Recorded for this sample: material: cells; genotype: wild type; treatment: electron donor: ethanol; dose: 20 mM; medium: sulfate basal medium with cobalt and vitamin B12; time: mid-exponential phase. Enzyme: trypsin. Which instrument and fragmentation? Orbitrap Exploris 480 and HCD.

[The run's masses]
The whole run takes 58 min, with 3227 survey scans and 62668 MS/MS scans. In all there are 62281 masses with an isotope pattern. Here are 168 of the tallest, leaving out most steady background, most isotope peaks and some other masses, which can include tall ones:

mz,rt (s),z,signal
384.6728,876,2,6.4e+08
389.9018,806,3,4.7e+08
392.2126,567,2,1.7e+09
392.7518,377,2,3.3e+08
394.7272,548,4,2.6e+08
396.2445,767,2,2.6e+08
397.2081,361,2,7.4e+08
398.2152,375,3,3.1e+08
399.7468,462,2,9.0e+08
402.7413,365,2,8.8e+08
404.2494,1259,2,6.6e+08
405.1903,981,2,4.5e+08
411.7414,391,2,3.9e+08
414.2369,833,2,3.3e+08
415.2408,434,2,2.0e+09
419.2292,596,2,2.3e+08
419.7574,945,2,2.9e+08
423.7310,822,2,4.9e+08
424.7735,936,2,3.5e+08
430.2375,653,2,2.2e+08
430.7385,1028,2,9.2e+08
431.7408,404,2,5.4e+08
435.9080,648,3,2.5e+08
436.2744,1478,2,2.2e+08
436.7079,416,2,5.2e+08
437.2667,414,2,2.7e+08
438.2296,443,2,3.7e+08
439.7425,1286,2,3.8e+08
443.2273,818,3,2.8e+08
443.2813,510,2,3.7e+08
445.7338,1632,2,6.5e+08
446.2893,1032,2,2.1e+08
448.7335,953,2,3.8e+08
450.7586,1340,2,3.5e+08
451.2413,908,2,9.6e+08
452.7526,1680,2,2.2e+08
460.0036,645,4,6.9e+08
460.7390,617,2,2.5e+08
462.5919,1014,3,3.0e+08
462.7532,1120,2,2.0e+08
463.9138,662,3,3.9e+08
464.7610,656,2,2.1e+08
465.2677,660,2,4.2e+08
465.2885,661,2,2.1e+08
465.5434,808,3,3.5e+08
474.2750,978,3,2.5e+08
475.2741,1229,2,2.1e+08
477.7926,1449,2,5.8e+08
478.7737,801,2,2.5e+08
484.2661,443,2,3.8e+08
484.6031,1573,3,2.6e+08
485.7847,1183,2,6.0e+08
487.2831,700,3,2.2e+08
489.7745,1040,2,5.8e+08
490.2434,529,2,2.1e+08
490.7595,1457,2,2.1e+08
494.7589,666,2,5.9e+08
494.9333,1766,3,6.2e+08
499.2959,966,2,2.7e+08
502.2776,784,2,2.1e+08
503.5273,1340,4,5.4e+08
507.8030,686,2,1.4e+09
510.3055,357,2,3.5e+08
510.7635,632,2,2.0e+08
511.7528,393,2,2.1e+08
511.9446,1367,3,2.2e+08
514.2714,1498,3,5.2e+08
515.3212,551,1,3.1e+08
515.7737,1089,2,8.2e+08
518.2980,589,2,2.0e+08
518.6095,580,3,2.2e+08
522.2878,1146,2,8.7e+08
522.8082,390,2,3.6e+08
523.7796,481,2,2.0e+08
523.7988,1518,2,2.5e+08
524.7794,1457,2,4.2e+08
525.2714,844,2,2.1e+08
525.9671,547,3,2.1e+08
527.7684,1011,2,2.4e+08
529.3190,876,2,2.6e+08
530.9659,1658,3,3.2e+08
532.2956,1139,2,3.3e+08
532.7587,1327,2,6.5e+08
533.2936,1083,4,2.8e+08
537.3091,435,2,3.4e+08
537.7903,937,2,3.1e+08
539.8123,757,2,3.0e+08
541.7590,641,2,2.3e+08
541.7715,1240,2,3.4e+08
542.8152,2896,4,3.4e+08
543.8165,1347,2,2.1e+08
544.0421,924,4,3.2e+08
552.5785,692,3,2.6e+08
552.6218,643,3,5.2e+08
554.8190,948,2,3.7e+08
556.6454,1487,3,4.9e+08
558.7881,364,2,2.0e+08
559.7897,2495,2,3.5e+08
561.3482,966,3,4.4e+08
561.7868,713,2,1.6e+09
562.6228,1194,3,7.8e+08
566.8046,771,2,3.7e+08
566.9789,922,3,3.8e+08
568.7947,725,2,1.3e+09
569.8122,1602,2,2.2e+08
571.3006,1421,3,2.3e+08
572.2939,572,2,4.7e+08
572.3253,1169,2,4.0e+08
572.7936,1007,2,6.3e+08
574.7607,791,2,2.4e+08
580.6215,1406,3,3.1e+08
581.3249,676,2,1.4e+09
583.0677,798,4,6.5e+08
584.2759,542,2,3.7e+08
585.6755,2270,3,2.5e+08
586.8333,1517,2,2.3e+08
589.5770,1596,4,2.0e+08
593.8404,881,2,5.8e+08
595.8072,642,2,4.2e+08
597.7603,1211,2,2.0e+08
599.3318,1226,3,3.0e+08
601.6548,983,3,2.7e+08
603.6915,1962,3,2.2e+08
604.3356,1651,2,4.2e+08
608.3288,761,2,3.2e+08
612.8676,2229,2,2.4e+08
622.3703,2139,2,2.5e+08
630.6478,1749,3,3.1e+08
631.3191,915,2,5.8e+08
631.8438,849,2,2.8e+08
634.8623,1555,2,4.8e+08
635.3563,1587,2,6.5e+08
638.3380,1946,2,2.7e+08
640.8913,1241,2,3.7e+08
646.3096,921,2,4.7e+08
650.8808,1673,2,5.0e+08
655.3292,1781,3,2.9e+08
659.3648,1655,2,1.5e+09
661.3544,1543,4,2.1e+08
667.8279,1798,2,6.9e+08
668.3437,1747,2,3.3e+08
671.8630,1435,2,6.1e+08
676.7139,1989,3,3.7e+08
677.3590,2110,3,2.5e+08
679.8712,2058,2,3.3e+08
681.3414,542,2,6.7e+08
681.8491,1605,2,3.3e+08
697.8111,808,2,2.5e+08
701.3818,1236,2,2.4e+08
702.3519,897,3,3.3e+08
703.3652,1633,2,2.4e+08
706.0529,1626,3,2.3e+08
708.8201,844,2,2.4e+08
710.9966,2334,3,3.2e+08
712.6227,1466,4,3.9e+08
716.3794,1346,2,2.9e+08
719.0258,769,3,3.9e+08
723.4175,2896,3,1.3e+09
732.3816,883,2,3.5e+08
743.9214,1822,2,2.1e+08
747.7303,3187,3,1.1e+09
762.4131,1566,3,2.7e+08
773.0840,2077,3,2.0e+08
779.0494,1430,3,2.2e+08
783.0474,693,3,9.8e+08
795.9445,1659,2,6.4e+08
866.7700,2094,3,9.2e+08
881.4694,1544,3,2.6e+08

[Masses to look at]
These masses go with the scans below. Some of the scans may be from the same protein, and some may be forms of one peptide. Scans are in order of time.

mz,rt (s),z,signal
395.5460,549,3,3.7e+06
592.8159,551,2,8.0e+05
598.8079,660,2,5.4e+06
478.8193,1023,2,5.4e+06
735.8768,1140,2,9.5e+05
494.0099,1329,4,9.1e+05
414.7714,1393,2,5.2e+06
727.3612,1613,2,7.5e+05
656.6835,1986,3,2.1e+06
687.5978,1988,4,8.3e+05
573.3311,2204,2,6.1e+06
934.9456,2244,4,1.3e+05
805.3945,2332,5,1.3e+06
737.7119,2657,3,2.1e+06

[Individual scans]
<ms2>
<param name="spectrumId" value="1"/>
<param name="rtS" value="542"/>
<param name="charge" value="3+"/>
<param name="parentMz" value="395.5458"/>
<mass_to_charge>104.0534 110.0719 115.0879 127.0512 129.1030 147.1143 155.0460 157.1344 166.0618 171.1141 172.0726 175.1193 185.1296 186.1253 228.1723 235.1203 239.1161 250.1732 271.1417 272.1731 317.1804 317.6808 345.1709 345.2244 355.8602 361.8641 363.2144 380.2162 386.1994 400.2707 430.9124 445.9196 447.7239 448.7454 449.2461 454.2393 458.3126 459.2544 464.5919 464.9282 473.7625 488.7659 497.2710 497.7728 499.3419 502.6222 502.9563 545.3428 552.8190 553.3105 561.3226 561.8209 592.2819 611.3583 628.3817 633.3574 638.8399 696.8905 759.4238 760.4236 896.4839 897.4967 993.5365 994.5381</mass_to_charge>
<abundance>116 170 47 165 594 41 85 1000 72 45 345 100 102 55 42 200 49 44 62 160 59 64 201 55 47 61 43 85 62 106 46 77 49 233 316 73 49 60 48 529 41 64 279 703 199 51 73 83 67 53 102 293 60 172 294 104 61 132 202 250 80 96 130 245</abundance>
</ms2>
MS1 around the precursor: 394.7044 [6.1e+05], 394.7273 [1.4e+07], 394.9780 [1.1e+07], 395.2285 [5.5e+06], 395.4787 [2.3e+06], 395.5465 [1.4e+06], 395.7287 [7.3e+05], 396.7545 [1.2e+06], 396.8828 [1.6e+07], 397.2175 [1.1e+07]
Call: THYTHSLGIR
Estimated confidence: very likely
Other contenders: none close
Assignments:
y1 +R	175.12
y3 +GI	345.22
y4 +L	458.31
y5 +S	545.34
y8 2+ +YTH	473.76
y9 3+ +H	361.86
b2 +TH	239.12
imm. H	110.07
Further peaks fit a co-eluting peptide: AIGNVKPHMEVKPR (4+), giving b2 185.13, y2 272.17, y3 400.27, y4 499.34, y5 628.38, y6 759.42, y7 896.48, y8 993.54

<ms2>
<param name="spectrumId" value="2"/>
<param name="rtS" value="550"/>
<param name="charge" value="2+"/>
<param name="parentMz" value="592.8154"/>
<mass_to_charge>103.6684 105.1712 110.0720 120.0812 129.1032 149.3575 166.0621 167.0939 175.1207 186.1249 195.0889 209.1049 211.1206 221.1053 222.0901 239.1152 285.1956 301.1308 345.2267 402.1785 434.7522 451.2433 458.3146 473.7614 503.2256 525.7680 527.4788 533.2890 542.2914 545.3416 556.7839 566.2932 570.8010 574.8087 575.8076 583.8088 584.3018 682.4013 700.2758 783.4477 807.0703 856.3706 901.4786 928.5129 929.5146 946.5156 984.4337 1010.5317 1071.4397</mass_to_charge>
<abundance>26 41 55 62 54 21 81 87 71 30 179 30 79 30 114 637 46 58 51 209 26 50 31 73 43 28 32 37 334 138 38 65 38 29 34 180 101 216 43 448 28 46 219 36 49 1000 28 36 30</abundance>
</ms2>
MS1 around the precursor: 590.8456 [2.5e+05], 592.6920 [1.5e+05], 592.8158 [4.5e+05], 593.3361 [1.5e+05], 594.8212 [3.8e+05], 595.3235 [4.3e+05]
The same neutral mass as scan 1, at another charge and at about the same time. The peaks in common include scan 1's b2, y1, y3, y4, y5 and y8 2+.
Call: THYTHSLGIR
Estimated confidence: near certain
Other contenders: none close
Assignments:
y1 +R	175.12
y3 +GI	345.23
y4 +L	458.31
y5 +S	545.34
y6 +H	682.40
y7 +T	783.45
y8 +Y	946.52
y8 2+	473.76
y9 2+ +H	542.29
b2 +TH	239.12
b3 +Y	402.18
b4 +T	503.23
y8-H2O	928.51
y9-H2O 2+	533.29
b2-H2O	221.11
a2	211.12
p-H2O 2+	583.81
p-NH3 2+	584.30
HY internal	301.13
imm. H	110.07

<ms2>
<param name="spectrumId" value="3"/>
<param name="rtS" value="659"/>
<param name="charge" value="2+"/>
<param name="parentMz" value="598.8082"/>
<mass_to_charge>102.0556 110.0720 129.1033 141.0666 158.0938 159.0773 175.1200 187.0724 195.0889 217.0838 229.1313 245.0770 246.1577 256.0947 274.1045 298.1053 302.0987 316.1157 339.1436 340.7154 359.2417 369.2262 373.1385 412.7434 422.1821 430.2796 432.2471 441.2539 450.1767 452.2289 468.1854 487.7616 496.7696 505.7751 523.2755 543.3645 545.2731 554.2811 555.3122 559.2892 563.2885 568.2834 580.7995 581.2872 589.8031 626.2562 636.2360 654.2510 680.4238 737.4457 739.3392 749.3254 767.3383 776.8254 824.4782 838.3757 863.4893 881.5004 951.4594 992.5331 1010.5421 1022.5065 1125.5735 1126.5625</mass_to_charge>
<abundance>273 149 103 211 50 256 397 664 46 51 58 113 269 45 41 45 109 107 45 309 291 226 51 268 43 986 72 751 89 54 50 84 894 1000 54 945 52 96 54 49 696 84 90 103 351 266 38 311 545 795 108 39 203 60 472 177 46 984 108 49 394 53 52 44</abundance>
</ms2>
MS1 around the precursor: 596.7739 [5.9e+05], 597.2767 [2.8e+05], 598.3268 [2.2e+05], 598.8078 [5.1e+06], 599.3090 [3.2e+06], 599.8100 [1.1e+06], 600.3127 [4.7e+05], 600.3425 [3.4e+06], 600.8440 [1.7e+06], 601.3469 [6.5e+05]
Call: ADEGSGHLALAR
Estimated confidence: near certain
Other contenders: none close
Assignments:
y1 +R	175.12
y2 +A	246.16
y3 +L	359.24
y4 +A	430.28
y5 +L	543.36
y6 +H	680.42
y6 2+	340.72
y7 +G	737.45
y7 2+	369.23
y8 +S	824.48
y8 2+	412.74
y9 +G	881.50
y9 2+	441.25
y10 +E	1010.54
y10 2+	505.78
y11 +D	1125.57
y11 2+	563.29
b2 +AD	187.07
b3 +E	316.12
b4 +G	373.14
b7 +SGH	654.25
b8 +L	767.34
b9 +A	838.38
b10 +L	951.46
y1-NH3	158.09
y2-NH3	229.13
y9-H2O	863.49
y9-H2O 2+	432.25
y10-H2O	992.53
y10-H2O 2+	496.77
y11-H2O 2+	554.28
b3-H2O	298.11
b7-H2O	636.24
b8-H2O	749.33
a2	159.08
a7	626.26
a8	739.34
p-H2O 2+	589.80
GH internal	195.09
DE-CO internal	217.08
DE internal	245.08
EGS-H2O internal	256.09
EGS internal	274.10
DEG internal	302.10
GSGH internal	339.14
imm. E	102.06
imm. H	110.07

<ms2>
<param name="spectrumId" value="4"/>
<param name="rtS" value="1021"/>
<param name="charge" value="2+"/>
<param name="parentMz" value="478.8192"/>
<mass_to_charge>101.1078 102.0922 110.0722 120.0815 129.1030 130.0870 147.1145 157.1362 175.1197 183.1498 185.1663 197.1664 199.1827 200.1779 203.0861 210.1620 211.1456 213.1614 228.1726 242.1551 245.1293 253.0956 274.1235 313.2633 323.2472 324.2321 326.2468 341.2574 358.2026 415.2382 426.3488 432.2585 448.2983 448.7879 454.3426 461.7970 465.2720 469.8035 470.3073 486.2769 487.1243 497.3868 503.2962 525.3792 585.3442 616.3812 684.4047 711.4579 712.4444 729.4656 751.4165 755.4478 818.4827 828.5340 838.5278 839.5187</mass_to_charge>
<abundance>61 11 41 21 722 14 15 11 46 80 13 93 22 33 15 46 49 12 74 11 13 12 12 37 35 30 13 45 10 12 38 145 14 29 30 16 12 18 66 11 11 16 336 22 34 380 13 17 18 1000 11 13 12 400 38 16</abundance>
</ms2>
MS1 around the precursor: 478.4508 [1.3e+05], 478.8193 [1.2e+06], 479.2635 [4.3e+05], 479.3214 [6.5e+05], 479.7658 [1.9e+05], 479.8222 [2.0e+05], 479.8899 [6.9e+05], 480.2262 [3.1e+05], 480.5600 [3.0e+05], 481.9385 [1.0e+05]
Call: KVLLAGLSR
Estimated confidence: near certain
Other contenders: none close
Assignments:
y1 +R	175.12
y4 +GLS	432.26
y5 +A	503.30
y6 +L	616.38
y7 +L	729.47
y8 +V	828.53
b2 +KV	228.17
b3 +L	341.26
b4 +L	454.34
b5 +A	525.38
y7-H2O	711.46
y7-NH3	712.44
b2-H2O	210.16
b2-NH3	211.15
b3-H2O	323.25
b3-NH3	324.23
a1	101.11
a2	200.18
a3	313.26
a4	426.35
a5	497.39
p-NH3 2+	470.31
VL-CO internal	185.17
VL internal	213.16
VLL internal	326.25

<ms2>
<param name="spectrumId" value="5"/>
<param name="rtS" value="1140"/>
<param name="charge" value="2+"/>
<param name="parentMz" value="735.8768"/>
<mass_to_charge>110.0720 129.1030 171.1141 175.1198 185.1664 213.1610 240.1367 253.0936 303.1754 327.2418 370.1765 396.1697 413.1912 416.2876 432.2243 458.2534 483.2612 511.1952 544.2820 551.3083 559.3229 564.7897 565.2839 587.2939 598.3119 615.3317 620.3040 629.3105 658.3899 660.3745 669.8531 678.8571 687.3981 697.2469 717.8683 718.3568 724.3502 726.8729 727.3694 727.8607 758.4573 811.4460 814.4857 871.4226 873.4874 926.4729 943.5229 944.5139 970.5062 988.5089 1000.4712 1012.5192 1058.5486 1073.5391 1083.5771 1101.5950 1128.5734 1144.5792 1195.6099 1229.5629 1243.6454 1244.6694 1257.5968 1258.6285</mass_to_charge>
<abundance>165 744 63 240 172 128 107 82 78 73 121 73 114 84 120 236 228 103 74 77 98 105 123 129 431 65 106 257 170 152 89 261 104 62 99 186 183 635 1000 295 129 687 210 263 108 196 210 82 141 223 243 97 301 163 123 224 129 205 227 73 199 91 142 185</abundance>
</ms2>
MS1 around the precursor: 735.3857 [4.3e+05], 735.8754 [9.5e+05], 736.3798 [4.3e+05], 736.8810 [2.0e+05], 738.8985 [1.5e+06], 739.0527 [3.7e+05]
Call: QFHDEGVLIEQR
Estimated confidence: near certain
Other contenders: none close
Assignments:
y1 +R	175.12
y2 +Q	303.18
y3 +E	432.22
y5 +LI	658.39
y7 +GV	814.49
y8 +E	943.52
y9 +D	1058.55
y10 +H	1195.61
y10 2+	598.31
b3 +QFH	413.19
b3-NH3	396.17
b4-NH3	511.20
b6-NH3	697.25
p-H2O 2+	726.87
p-NH3 2+	727.37
imm. H	110.07
Further peaks fit a co-eluting peptide: LVEKEFHEPWR (2+), giving b2 213.16, y3 458.25, y4 587.29, y5 724.35, y6 871.42, y7 1000.47, b8 1012.52, y9 1257.60

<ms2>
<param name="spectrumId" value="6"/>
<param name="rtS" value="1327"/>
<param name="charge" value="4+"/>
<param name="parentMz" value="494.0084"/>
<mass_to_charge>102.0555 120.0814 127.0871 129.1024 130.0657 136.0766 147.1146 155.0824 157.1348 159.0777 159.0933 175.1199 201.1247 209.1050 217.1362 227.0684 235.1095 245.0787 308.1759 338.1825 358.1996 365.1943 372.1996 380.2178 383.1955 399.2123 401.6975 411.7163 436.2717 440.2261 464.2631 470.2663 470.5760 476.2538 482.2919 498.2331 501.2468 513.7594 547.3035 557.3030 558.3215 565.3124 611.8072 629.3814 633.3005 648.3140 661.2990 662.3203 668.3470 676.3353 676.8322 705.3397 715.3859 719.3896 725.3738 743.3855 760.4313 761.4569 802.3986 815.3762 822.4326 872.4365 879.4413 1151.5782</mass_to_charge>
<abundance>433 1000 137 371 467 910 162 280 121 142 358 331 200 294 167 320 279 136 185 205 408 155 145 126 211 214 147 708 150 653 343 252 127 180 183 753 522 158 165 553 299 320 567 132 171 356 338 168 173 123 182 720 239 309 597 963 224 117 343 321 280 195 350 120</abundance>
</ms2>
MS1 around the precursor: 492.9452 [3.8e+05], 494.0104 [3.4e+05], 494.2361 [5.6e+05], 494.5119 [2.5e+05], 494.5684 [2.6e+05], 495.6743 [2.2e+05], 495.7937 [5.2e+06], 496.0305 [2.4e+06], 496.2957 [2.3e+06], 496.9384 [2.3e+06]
Call: AHVGVTPGIDFGPGGEGHLR
Estimated confidence: near certain
Other contenders: none close
Assignments:
y1 +R	175.12
y4 +GHL	482.29
y6 +GE	668.35
y7 +G	725.37
y8 +P	822.43
y8 2+	411.72
y9 +G	879.44
y9 2+	440.23
y10 2+ +F	513.76
b2 +AH	209.11
b3 +V	308.18
b4 +G	365.19
b5 +V	464.26
b6 +T	565.31
b8 +PG	719.39
b12	1151.58
b6-H2O	547.30
a5	436.27
PGID internal	383.20
imm. E	102.06
imm. F	120.08

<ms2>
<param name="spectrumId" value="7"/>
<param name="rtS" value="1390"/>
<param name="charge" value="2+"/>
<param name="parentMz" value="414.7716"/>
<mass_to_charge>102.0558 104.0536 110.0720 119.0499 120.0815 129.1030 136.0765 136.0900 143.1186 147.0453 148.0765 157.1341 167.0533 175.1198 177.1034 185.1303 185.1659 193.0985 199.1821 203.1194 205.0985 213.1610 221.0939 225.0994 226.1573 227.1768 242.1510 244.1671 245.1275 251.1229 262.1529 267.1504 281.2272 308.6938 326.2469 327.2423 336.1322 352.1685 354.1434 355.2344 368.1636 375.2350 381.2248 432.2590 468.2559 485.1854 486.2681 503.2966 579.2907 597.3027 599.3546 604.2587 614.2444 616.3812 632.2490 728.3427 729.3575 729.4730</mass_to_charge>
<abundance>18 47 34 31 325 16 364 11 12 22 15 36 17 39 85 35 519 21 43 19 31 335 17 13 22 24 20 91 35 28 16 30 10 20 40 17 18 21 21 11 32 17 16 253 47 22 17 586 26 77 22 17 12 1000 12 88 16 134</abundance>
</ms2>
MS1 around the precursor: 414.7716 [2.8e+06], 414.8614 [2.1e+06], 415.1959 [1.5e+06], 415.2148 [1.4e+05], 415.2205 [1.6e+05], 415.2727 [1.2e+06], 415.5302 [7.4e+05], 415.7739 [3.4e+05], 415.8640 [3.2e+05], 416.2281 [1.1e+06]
Compared with scan 4, this peptide measures about 128.10 Da lighter. The peaks in common include scan 4's y1, y4, y5, y6 and y7. Moved by the same mass: that scan's b3 to 213.16 (b2 here), b4 to 326.25 (b3 here).
Call: VLLAGLSR
Estimated confidence: near certain
Other contenders: none close
Assignments:
y1 +R	175.12
y2 +S	262.15
y3 +L	375.24
y4 +G	432.26
y5 +A	503.30
y6 +L	616.38
y6 2+	308.69
y7 +L	729.47
b2 +VL	213.16
b3 +L	326.25
y2-NH3	245.13
y5-NH3	486.27
y6-NH3	599.35
a2	185.17
LA-CO internal	157.13
LA internal	185.13
LL-CO internal	199.18
LL internal	227.18
LAG internal	242.15
LLAG internal	355.23
Further peaks fit a co-eluting peptide: YGFFMESHPK (3+), giving b2 221.09, y2 244.17, b3 368.16, y3 381.22, y4 468.26, y5 597.30, y6 728.34

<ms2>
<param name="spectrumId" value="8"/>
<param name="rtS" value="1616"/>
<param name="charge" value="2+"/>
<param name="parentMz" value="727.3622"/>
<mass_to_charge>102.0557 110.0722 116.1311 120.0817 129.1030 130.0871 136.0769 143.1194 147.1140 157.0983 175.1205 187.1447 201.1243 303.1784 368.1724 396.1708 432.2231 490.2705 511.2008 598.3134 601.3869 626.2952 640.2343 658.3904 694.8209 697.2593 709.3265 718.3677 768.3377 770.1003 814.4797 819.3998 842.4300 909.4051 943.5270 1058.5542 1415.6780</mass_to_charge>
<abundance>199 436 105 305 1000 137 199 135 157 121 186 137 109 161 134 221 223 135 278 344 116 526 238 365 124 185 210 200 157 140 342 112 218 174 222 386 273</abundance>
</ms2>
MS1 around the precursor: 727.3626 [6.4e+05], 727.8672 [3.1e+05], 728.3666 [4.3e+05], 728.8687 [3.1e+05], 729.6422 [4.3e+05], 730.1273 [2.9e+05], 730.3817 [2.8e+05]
Compared with scan 5, the neutral mass is about 17.03 Da lighter. Recurring here: scan 5's y1, y2, y3, y5, y7, y8, y9 and y10 2+. Moved by the same mass: scan 5's b3 to 396.17.
Call: [Gln->pyro-Glu]-QFHDEGVLIEQR
Estimated confidence: near certain
Other contenders: none close
Assignments:
y1 +R	175.12
y2 +Q	303.18
y3 +E	432.22
y5 +LI	658.39
y7 +GV	814.48
y8 +E	943.53
y9 +D	1058.55
y10 2+ +H	598.31
b3 +[Gln->pyro-Glu]-QFH	396.17
b4 +D	511.20
b5 +E	640.23
b6 +G	697.26
b8 +VL	909.41
a3	368.17
p-H2O 2+	718.37
GV-CO internal	129.10
GV internal	157.10
imm. E	102.06
imm. H	110.07
imm. F	120.08

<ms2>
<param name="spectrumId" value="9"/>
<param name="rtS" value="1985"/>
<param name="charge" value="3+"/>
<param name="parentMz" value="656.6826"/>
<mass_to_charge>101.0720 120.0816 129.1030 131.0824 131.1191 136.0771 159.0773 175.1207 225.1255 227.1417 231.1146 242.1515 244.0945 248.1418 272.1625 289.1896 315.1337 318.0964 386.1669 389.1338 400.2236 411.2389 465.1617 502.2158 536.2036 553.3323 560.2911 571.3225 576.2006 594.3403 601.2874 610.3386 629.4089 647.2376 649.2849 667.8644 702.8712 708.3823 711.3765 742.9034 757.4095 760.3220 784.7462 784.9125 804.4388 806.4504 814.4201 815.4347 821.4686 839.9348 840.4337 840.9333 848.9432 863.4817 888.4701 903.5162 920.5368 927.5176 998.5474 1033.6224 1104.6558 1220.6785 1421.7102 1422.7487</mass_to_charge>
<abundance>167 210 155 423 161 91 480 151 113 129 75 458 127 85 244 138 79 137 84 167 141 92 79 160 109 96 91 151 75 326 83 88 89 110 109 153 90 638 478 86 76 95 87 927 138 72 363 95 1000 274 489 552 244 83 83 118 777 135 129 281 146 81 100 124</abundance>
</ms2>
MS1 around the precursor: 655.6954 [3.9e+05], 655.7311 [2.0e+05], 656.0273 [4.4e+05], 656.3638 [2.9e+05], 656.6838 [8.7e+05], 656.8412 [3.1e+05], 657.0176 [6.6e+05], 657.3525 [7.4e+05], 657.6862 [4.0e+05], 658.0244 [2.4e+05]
Call: SALQFSDDALVLNGFSKR
Estimated confidence: near certain
Other contenders: none close
Assignments:
y1 +R	175.12
y5	594.34
y6 +N	708.38
y7 +L	821.47
y7 2+	411.24
y8 +V	920.54
y9 +L	1033.62
y10 +A	1104.66
y12 2+ +DD	667.86
y13 2+ +S	711.38
y14 2+ +F	784.91
y15 2+ +Q	848.94
b2 +SA	159.08
b3 +L	272.16
b4 +Q	400.22
y7-NH3	804.44
y8-NH3	903.52
y13-NH3 2+	702.87
y15-H2O 2+	839.93
y15-NH3 2+	840.43
a2	131.08
LQ internal	242.15
SDD internal	318.10
SDDA internal	389.13
FSDD internal	465.16
imm. Q	101.07
imm. F	120.08
y15-NH3 2+ M+1	840.93
Further peaks fit a co-eluting peptide: DGAAALGWPELGR (2+), giving b3 244.09, b4 315.13, b5 386.17, y5 571.32, y6 757.41, y8 927.52, y9 998.55

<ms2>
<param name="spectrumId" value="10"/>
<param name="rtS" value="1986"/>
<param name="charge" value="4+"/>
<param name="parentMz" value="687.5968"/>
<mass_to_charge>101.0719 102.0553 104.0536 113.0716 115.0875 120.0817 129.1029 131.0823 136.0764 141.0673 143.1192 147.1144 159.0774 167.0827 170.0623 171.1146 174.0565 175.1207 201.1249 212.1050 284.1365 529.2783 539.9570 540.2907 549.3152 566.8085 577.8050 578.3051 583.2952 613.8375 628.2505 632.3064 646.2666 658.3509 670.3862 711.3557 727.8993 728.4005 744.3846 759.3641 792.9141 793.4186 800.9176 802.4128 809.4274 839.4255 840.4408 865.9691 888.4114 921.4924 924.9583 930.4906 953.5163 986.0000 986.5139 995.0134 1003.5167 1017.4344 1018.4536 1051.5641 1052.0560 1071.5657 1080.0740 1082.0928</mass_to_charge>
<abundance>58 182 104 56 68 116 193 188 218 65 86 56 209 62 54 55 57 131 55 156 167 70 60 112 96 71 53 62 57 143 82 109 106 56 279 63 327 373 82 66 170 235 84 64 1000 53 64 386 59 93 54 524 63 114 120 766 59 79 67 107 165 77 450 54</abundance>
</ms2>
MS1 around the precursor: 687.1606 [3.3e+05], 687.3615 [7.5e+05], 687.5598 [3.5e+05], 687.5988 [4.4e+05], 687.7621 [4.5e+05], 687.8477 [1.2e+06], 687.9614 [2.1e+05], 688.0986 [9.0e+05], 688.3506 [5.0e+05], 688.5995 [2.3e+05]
Call: ASAGGGGMGIEEIYDIEQFKTVYRR
Estimated confidence: near certain
Other contenders: none close
Assignments:
y1 +R	175.12
y8 2+	549.32
y9 2+ +E	613.84
y10 2+ +I	670.39
y11 2+ +D	727.90
y12 2+ +Y	809.43
y12 3+	539.96
y13 2+ +I	865.97
y14 2+ +E	930.49
y15 2+ +E	995.01
y16 2+ +I	1051.56
y17 2+ +G	1080.07
b2 +AS	159.08
b9	646.27
b10 +I	759.36
b12 +EE	1017.43
y12-NH3 2+	800.92
y14-H2O 2+	921.49
y15-H2O 2+	986.00
y15-NH3 2+	986.51
y17-NH3 2+	1071.57
b2-H2O	141.07
b3-H2O	212.11
b9-H2O	628.25
a2	131.08
GI-CO internal	143.12
GI internal	171.11
TV internal	201.12
imm. Q	101.07
imm. E	102.06
imm. M	104.05
imm. F	120.08
imm. Y	136.08
y12 3+ M+1	540.29
y11 2+ M+1	728.40

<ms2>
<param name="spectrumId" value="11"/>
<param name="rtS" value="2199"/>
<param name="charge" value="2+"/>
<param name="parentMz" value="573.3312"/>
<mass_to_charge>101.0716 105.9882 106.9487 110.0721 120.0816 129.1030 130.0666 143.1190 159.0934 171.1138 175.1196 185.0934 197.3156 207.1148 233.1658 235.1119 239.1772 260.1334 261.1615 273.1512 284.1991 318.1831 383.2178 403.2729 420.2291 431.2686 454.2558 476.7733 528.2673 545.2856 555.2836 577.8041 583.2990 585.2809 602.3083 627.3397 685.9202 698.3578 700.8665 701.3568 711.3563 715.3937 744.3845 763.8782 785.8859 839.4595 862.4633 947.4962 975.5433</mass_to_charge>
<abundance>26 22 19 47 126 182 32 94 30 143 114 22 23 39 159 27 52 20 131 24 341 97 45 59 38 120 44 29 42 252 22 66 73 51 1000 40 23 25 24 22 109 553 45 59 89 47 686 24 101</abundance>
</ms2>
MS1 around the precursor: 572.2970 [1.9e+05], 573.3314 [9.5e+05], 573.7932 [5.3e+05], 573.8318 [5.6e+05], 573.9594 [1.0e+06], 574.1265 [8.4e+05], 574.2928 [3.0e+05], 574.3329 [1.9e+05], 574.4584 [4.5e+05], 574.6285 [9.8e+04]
Call: GLIFIGPSWR
Estimated confidence: near certain
Other contenders: none close
Assignments:
y1 +R	175.12
y4 +PSW	545.29
y5 +G	602.31
y6 +I	715.39
y7 +F	862.46
y8 +I	975.54
b2 +GL	171.11
b3 +I	284.20
b4 +F	431.27
y5-NH3	585.28
a2	143.12
a4	403.27
PS internal	185.09
IF-CO internal	233.17
IF internal	261.16
FIG internal	318.18
imm. F	120.08
imm. W	159.09

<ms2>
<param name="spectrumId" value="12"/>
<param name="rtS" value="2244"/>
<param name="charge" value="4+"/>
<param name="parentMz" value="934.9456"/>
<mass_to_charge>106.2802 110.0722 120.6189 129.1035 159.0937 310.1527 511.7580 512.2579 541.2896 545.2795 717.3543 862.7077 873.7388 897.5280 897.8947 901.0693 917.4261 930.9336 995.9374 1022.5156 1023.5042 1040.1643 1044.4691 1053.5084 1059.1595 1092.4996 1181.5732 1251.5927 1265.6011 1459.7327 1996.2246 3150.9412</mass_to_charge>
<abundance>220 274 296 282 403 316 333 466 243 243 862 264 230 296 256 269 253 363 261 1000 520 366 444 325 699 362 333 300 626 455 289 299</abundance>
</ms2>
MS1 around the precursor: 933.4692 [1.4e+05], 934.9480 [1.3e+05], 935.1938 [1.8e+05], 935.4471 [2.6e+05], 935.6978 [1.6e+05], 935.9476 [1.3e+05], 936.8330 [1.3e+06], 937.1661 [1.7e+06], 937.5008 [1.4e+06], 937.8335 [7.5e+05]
Call: no reliable match

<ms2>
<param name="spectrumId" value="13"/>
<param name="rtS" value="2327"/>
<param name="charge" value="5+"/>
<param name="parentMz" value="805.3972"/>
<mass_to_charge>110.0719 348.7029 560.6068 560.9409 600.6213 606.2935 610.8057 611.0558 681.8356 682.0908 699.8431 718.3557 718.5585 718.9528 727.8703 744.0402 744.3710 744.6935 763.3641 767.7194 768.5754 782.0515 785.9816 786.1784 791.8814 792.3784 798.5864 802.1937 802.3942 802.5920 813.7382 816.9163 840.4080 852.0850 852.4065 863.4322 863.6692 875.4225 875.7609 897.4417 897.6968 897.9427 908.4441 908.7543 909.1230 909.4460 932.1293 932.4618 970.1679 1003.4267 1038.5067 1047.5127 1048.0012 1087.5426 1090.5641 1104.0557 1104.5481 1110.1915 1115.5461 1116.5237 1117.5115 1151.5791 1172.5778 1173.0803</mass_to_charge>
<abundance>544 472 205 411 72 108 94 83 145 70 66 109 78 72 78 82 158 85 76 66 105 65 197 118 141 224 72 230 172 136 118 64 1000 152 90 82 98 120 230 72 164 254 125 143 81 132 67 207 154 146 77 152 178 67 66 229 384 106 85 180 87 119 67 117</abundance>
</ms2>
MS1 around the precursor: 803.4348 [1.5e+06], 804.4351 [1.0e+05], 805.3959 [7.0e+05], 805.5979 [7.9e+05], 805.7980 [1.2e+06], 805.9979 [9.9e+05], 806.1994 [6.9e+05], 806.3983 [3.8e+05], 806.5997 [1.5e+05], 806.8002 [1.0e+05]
Call: VSSYHDANELLAVADHAGATAIHPGYGFFAEDFRFAR
Estimated confidence: very likely
Other contenders: none close
Assignments:
y5 2+	348.70
y11 2+	681.84
y12 2+ +Y	763.36
y13 2+ +G	791.88
y14 2+ +P	840.41
y14 3+	560.61
y15 3+ +H	606.29
y20 2+	1115.55
y20 3+	744.04
y21 3+ +A	767.72
y24 3+ +ADH	875.42
y25 3+ +V	908.44
y26 3+ +A	932.13
b9	1003.43
b10 +L	1116.52
b17 2+	897.44
b21 2+	1047.51
b22 2+ +I	1104.06
b23 2+ +H	1172.58
b23 3+	782.05
b21-H2O 2+	1038.51
imm. H	110.07
y14 3+ M+1	560.94
y20 3+ M+1	744.37
y13 2+ M+1	792.38
y24 3+ M+1	875.76
y26 3+ M+1	932.46
b22 2+ M+1	1104.55
b23 2+ M+1	1173.08

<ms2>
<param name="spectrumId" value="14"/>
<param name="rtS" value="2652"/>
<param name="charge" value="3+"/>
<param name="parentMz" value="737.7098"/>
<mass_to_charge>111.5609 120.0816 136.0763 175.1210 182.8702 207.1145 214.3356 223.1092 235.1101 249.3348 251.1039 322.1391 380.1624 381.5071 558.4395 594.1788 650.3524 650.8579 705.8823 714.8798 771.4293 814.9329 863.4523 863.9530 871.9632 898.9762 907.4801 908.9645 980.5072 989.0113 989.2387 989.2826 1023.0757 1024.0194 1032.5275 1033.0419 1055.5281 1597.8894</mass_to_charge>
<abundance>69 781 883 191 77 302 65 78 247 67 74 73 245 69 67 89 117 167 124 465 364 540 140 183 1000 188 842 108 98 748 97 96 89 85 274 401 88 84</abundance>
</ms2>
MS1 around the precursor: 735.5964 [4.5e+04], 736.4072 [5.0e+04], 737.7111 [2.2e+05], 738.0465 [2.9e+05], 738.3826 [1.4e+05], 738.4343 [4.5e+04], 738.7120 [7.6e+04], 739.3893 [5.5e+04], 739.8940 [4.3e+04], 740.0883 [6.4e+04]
Call: FSYANSLENIEEGLARLER
Estimated confidence: near certain
Other contenders: none close
Assignments:
y1 +R	175.12
y11 2+	650.35
y12 2+ +E	714.88
y13 2+ +L	771.43
y14 2+ +S	814.93
y15 2+ +N	871.96
y16 2+ +A	907.48
y17 2+ +Y	989.01
y18 2+ +S	1032.53
b2 +FS	235.11
y12-H2O 2+	705.88
y15-NH3 2+	863.45
y16-NH3 2+	898.98
y17-NH3 2+	980.51
y18-NH3 2+	1024.02
b3-H2O	380.16
a2	207.11
SY-CO internal	223.11
SY internal	251.10
SYA internal	322.14
imm. F	120.08
imm. Y	136.08
y11 2+ M+1	650.86
y15-NH3 2+ M+1	863.95

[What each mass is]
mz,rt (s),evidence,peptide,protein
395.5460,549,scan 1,THYTHSLGIR,Aminotransferase (A0A4P6HPQ9)
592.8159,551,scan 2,THYTHSLGIR,Aminotransferase (A0A4P6HPQ9)
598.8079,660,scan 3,ADEGSGHLALAR,biotin carboxylase (A0A4P6HSN2)
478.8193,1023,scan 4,KVLLAGLSR,Aminotransferase (A0A4P6HPQ9)
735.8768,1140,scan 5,QFHDEGVLIEQR,biotin carboxylase (A0A4P6HSN2)
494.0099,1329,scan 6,AHVGVTPGIDFGPGGEGHLR,Aminotransferase (A0A4P6HPQ9)
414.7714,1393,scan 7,VLLAGLSR,Aminotransferase (A0A4P6HPQ9)
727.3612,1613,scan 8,[Gln->pyro-Glu]-QFHDEGVLIEQR,biotin carboxylase (A0A4P6HSN2)
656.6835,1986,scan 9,SALQFSDDALVLNGFSKR,Aminotransferase (A0A4P6HPQ9)
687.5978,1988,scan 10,ASAGGGGMGIEEIYDIEQFKTVYRR,biotin carboxylase (A0A4P6HSN2)
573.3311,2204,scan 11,GLIFIGPSWR,biotin carboxylase (A0A4P6HSN2)
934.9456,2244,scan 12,unassigned,-
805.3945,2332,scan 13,VSSYHDANELLAVADHAGATAIHPGYGFFAEDFRFAR,biotin carboxylase (A0A4P6HSN2)
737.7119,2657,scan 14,FSYANSLENIEEGLARLER,Aminotransferase (A0A4P6HPQ9)

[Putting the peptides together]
- Scans 1, 2, 4, 6, 7, 9 and 14: 6 peptides of Aminotransferase (C3Y92_19395, A0A4P6HPQ9, Solidesulfovibrio carbinolicus). These scans cover residues 59-68, 210-227, 291-299 and 336-374 of its 381 residues.
- Scans 3, 5, 8, 10, 11 and 13: 5 peptides of biotin carboxylase (C3Y92_14710, A0A4P6HSN2, Solidesulfovibrio carbinolicus). These scans cover residues 38-49, 60-96, 104-113, 174-198 and 206-217 of its 472 residues.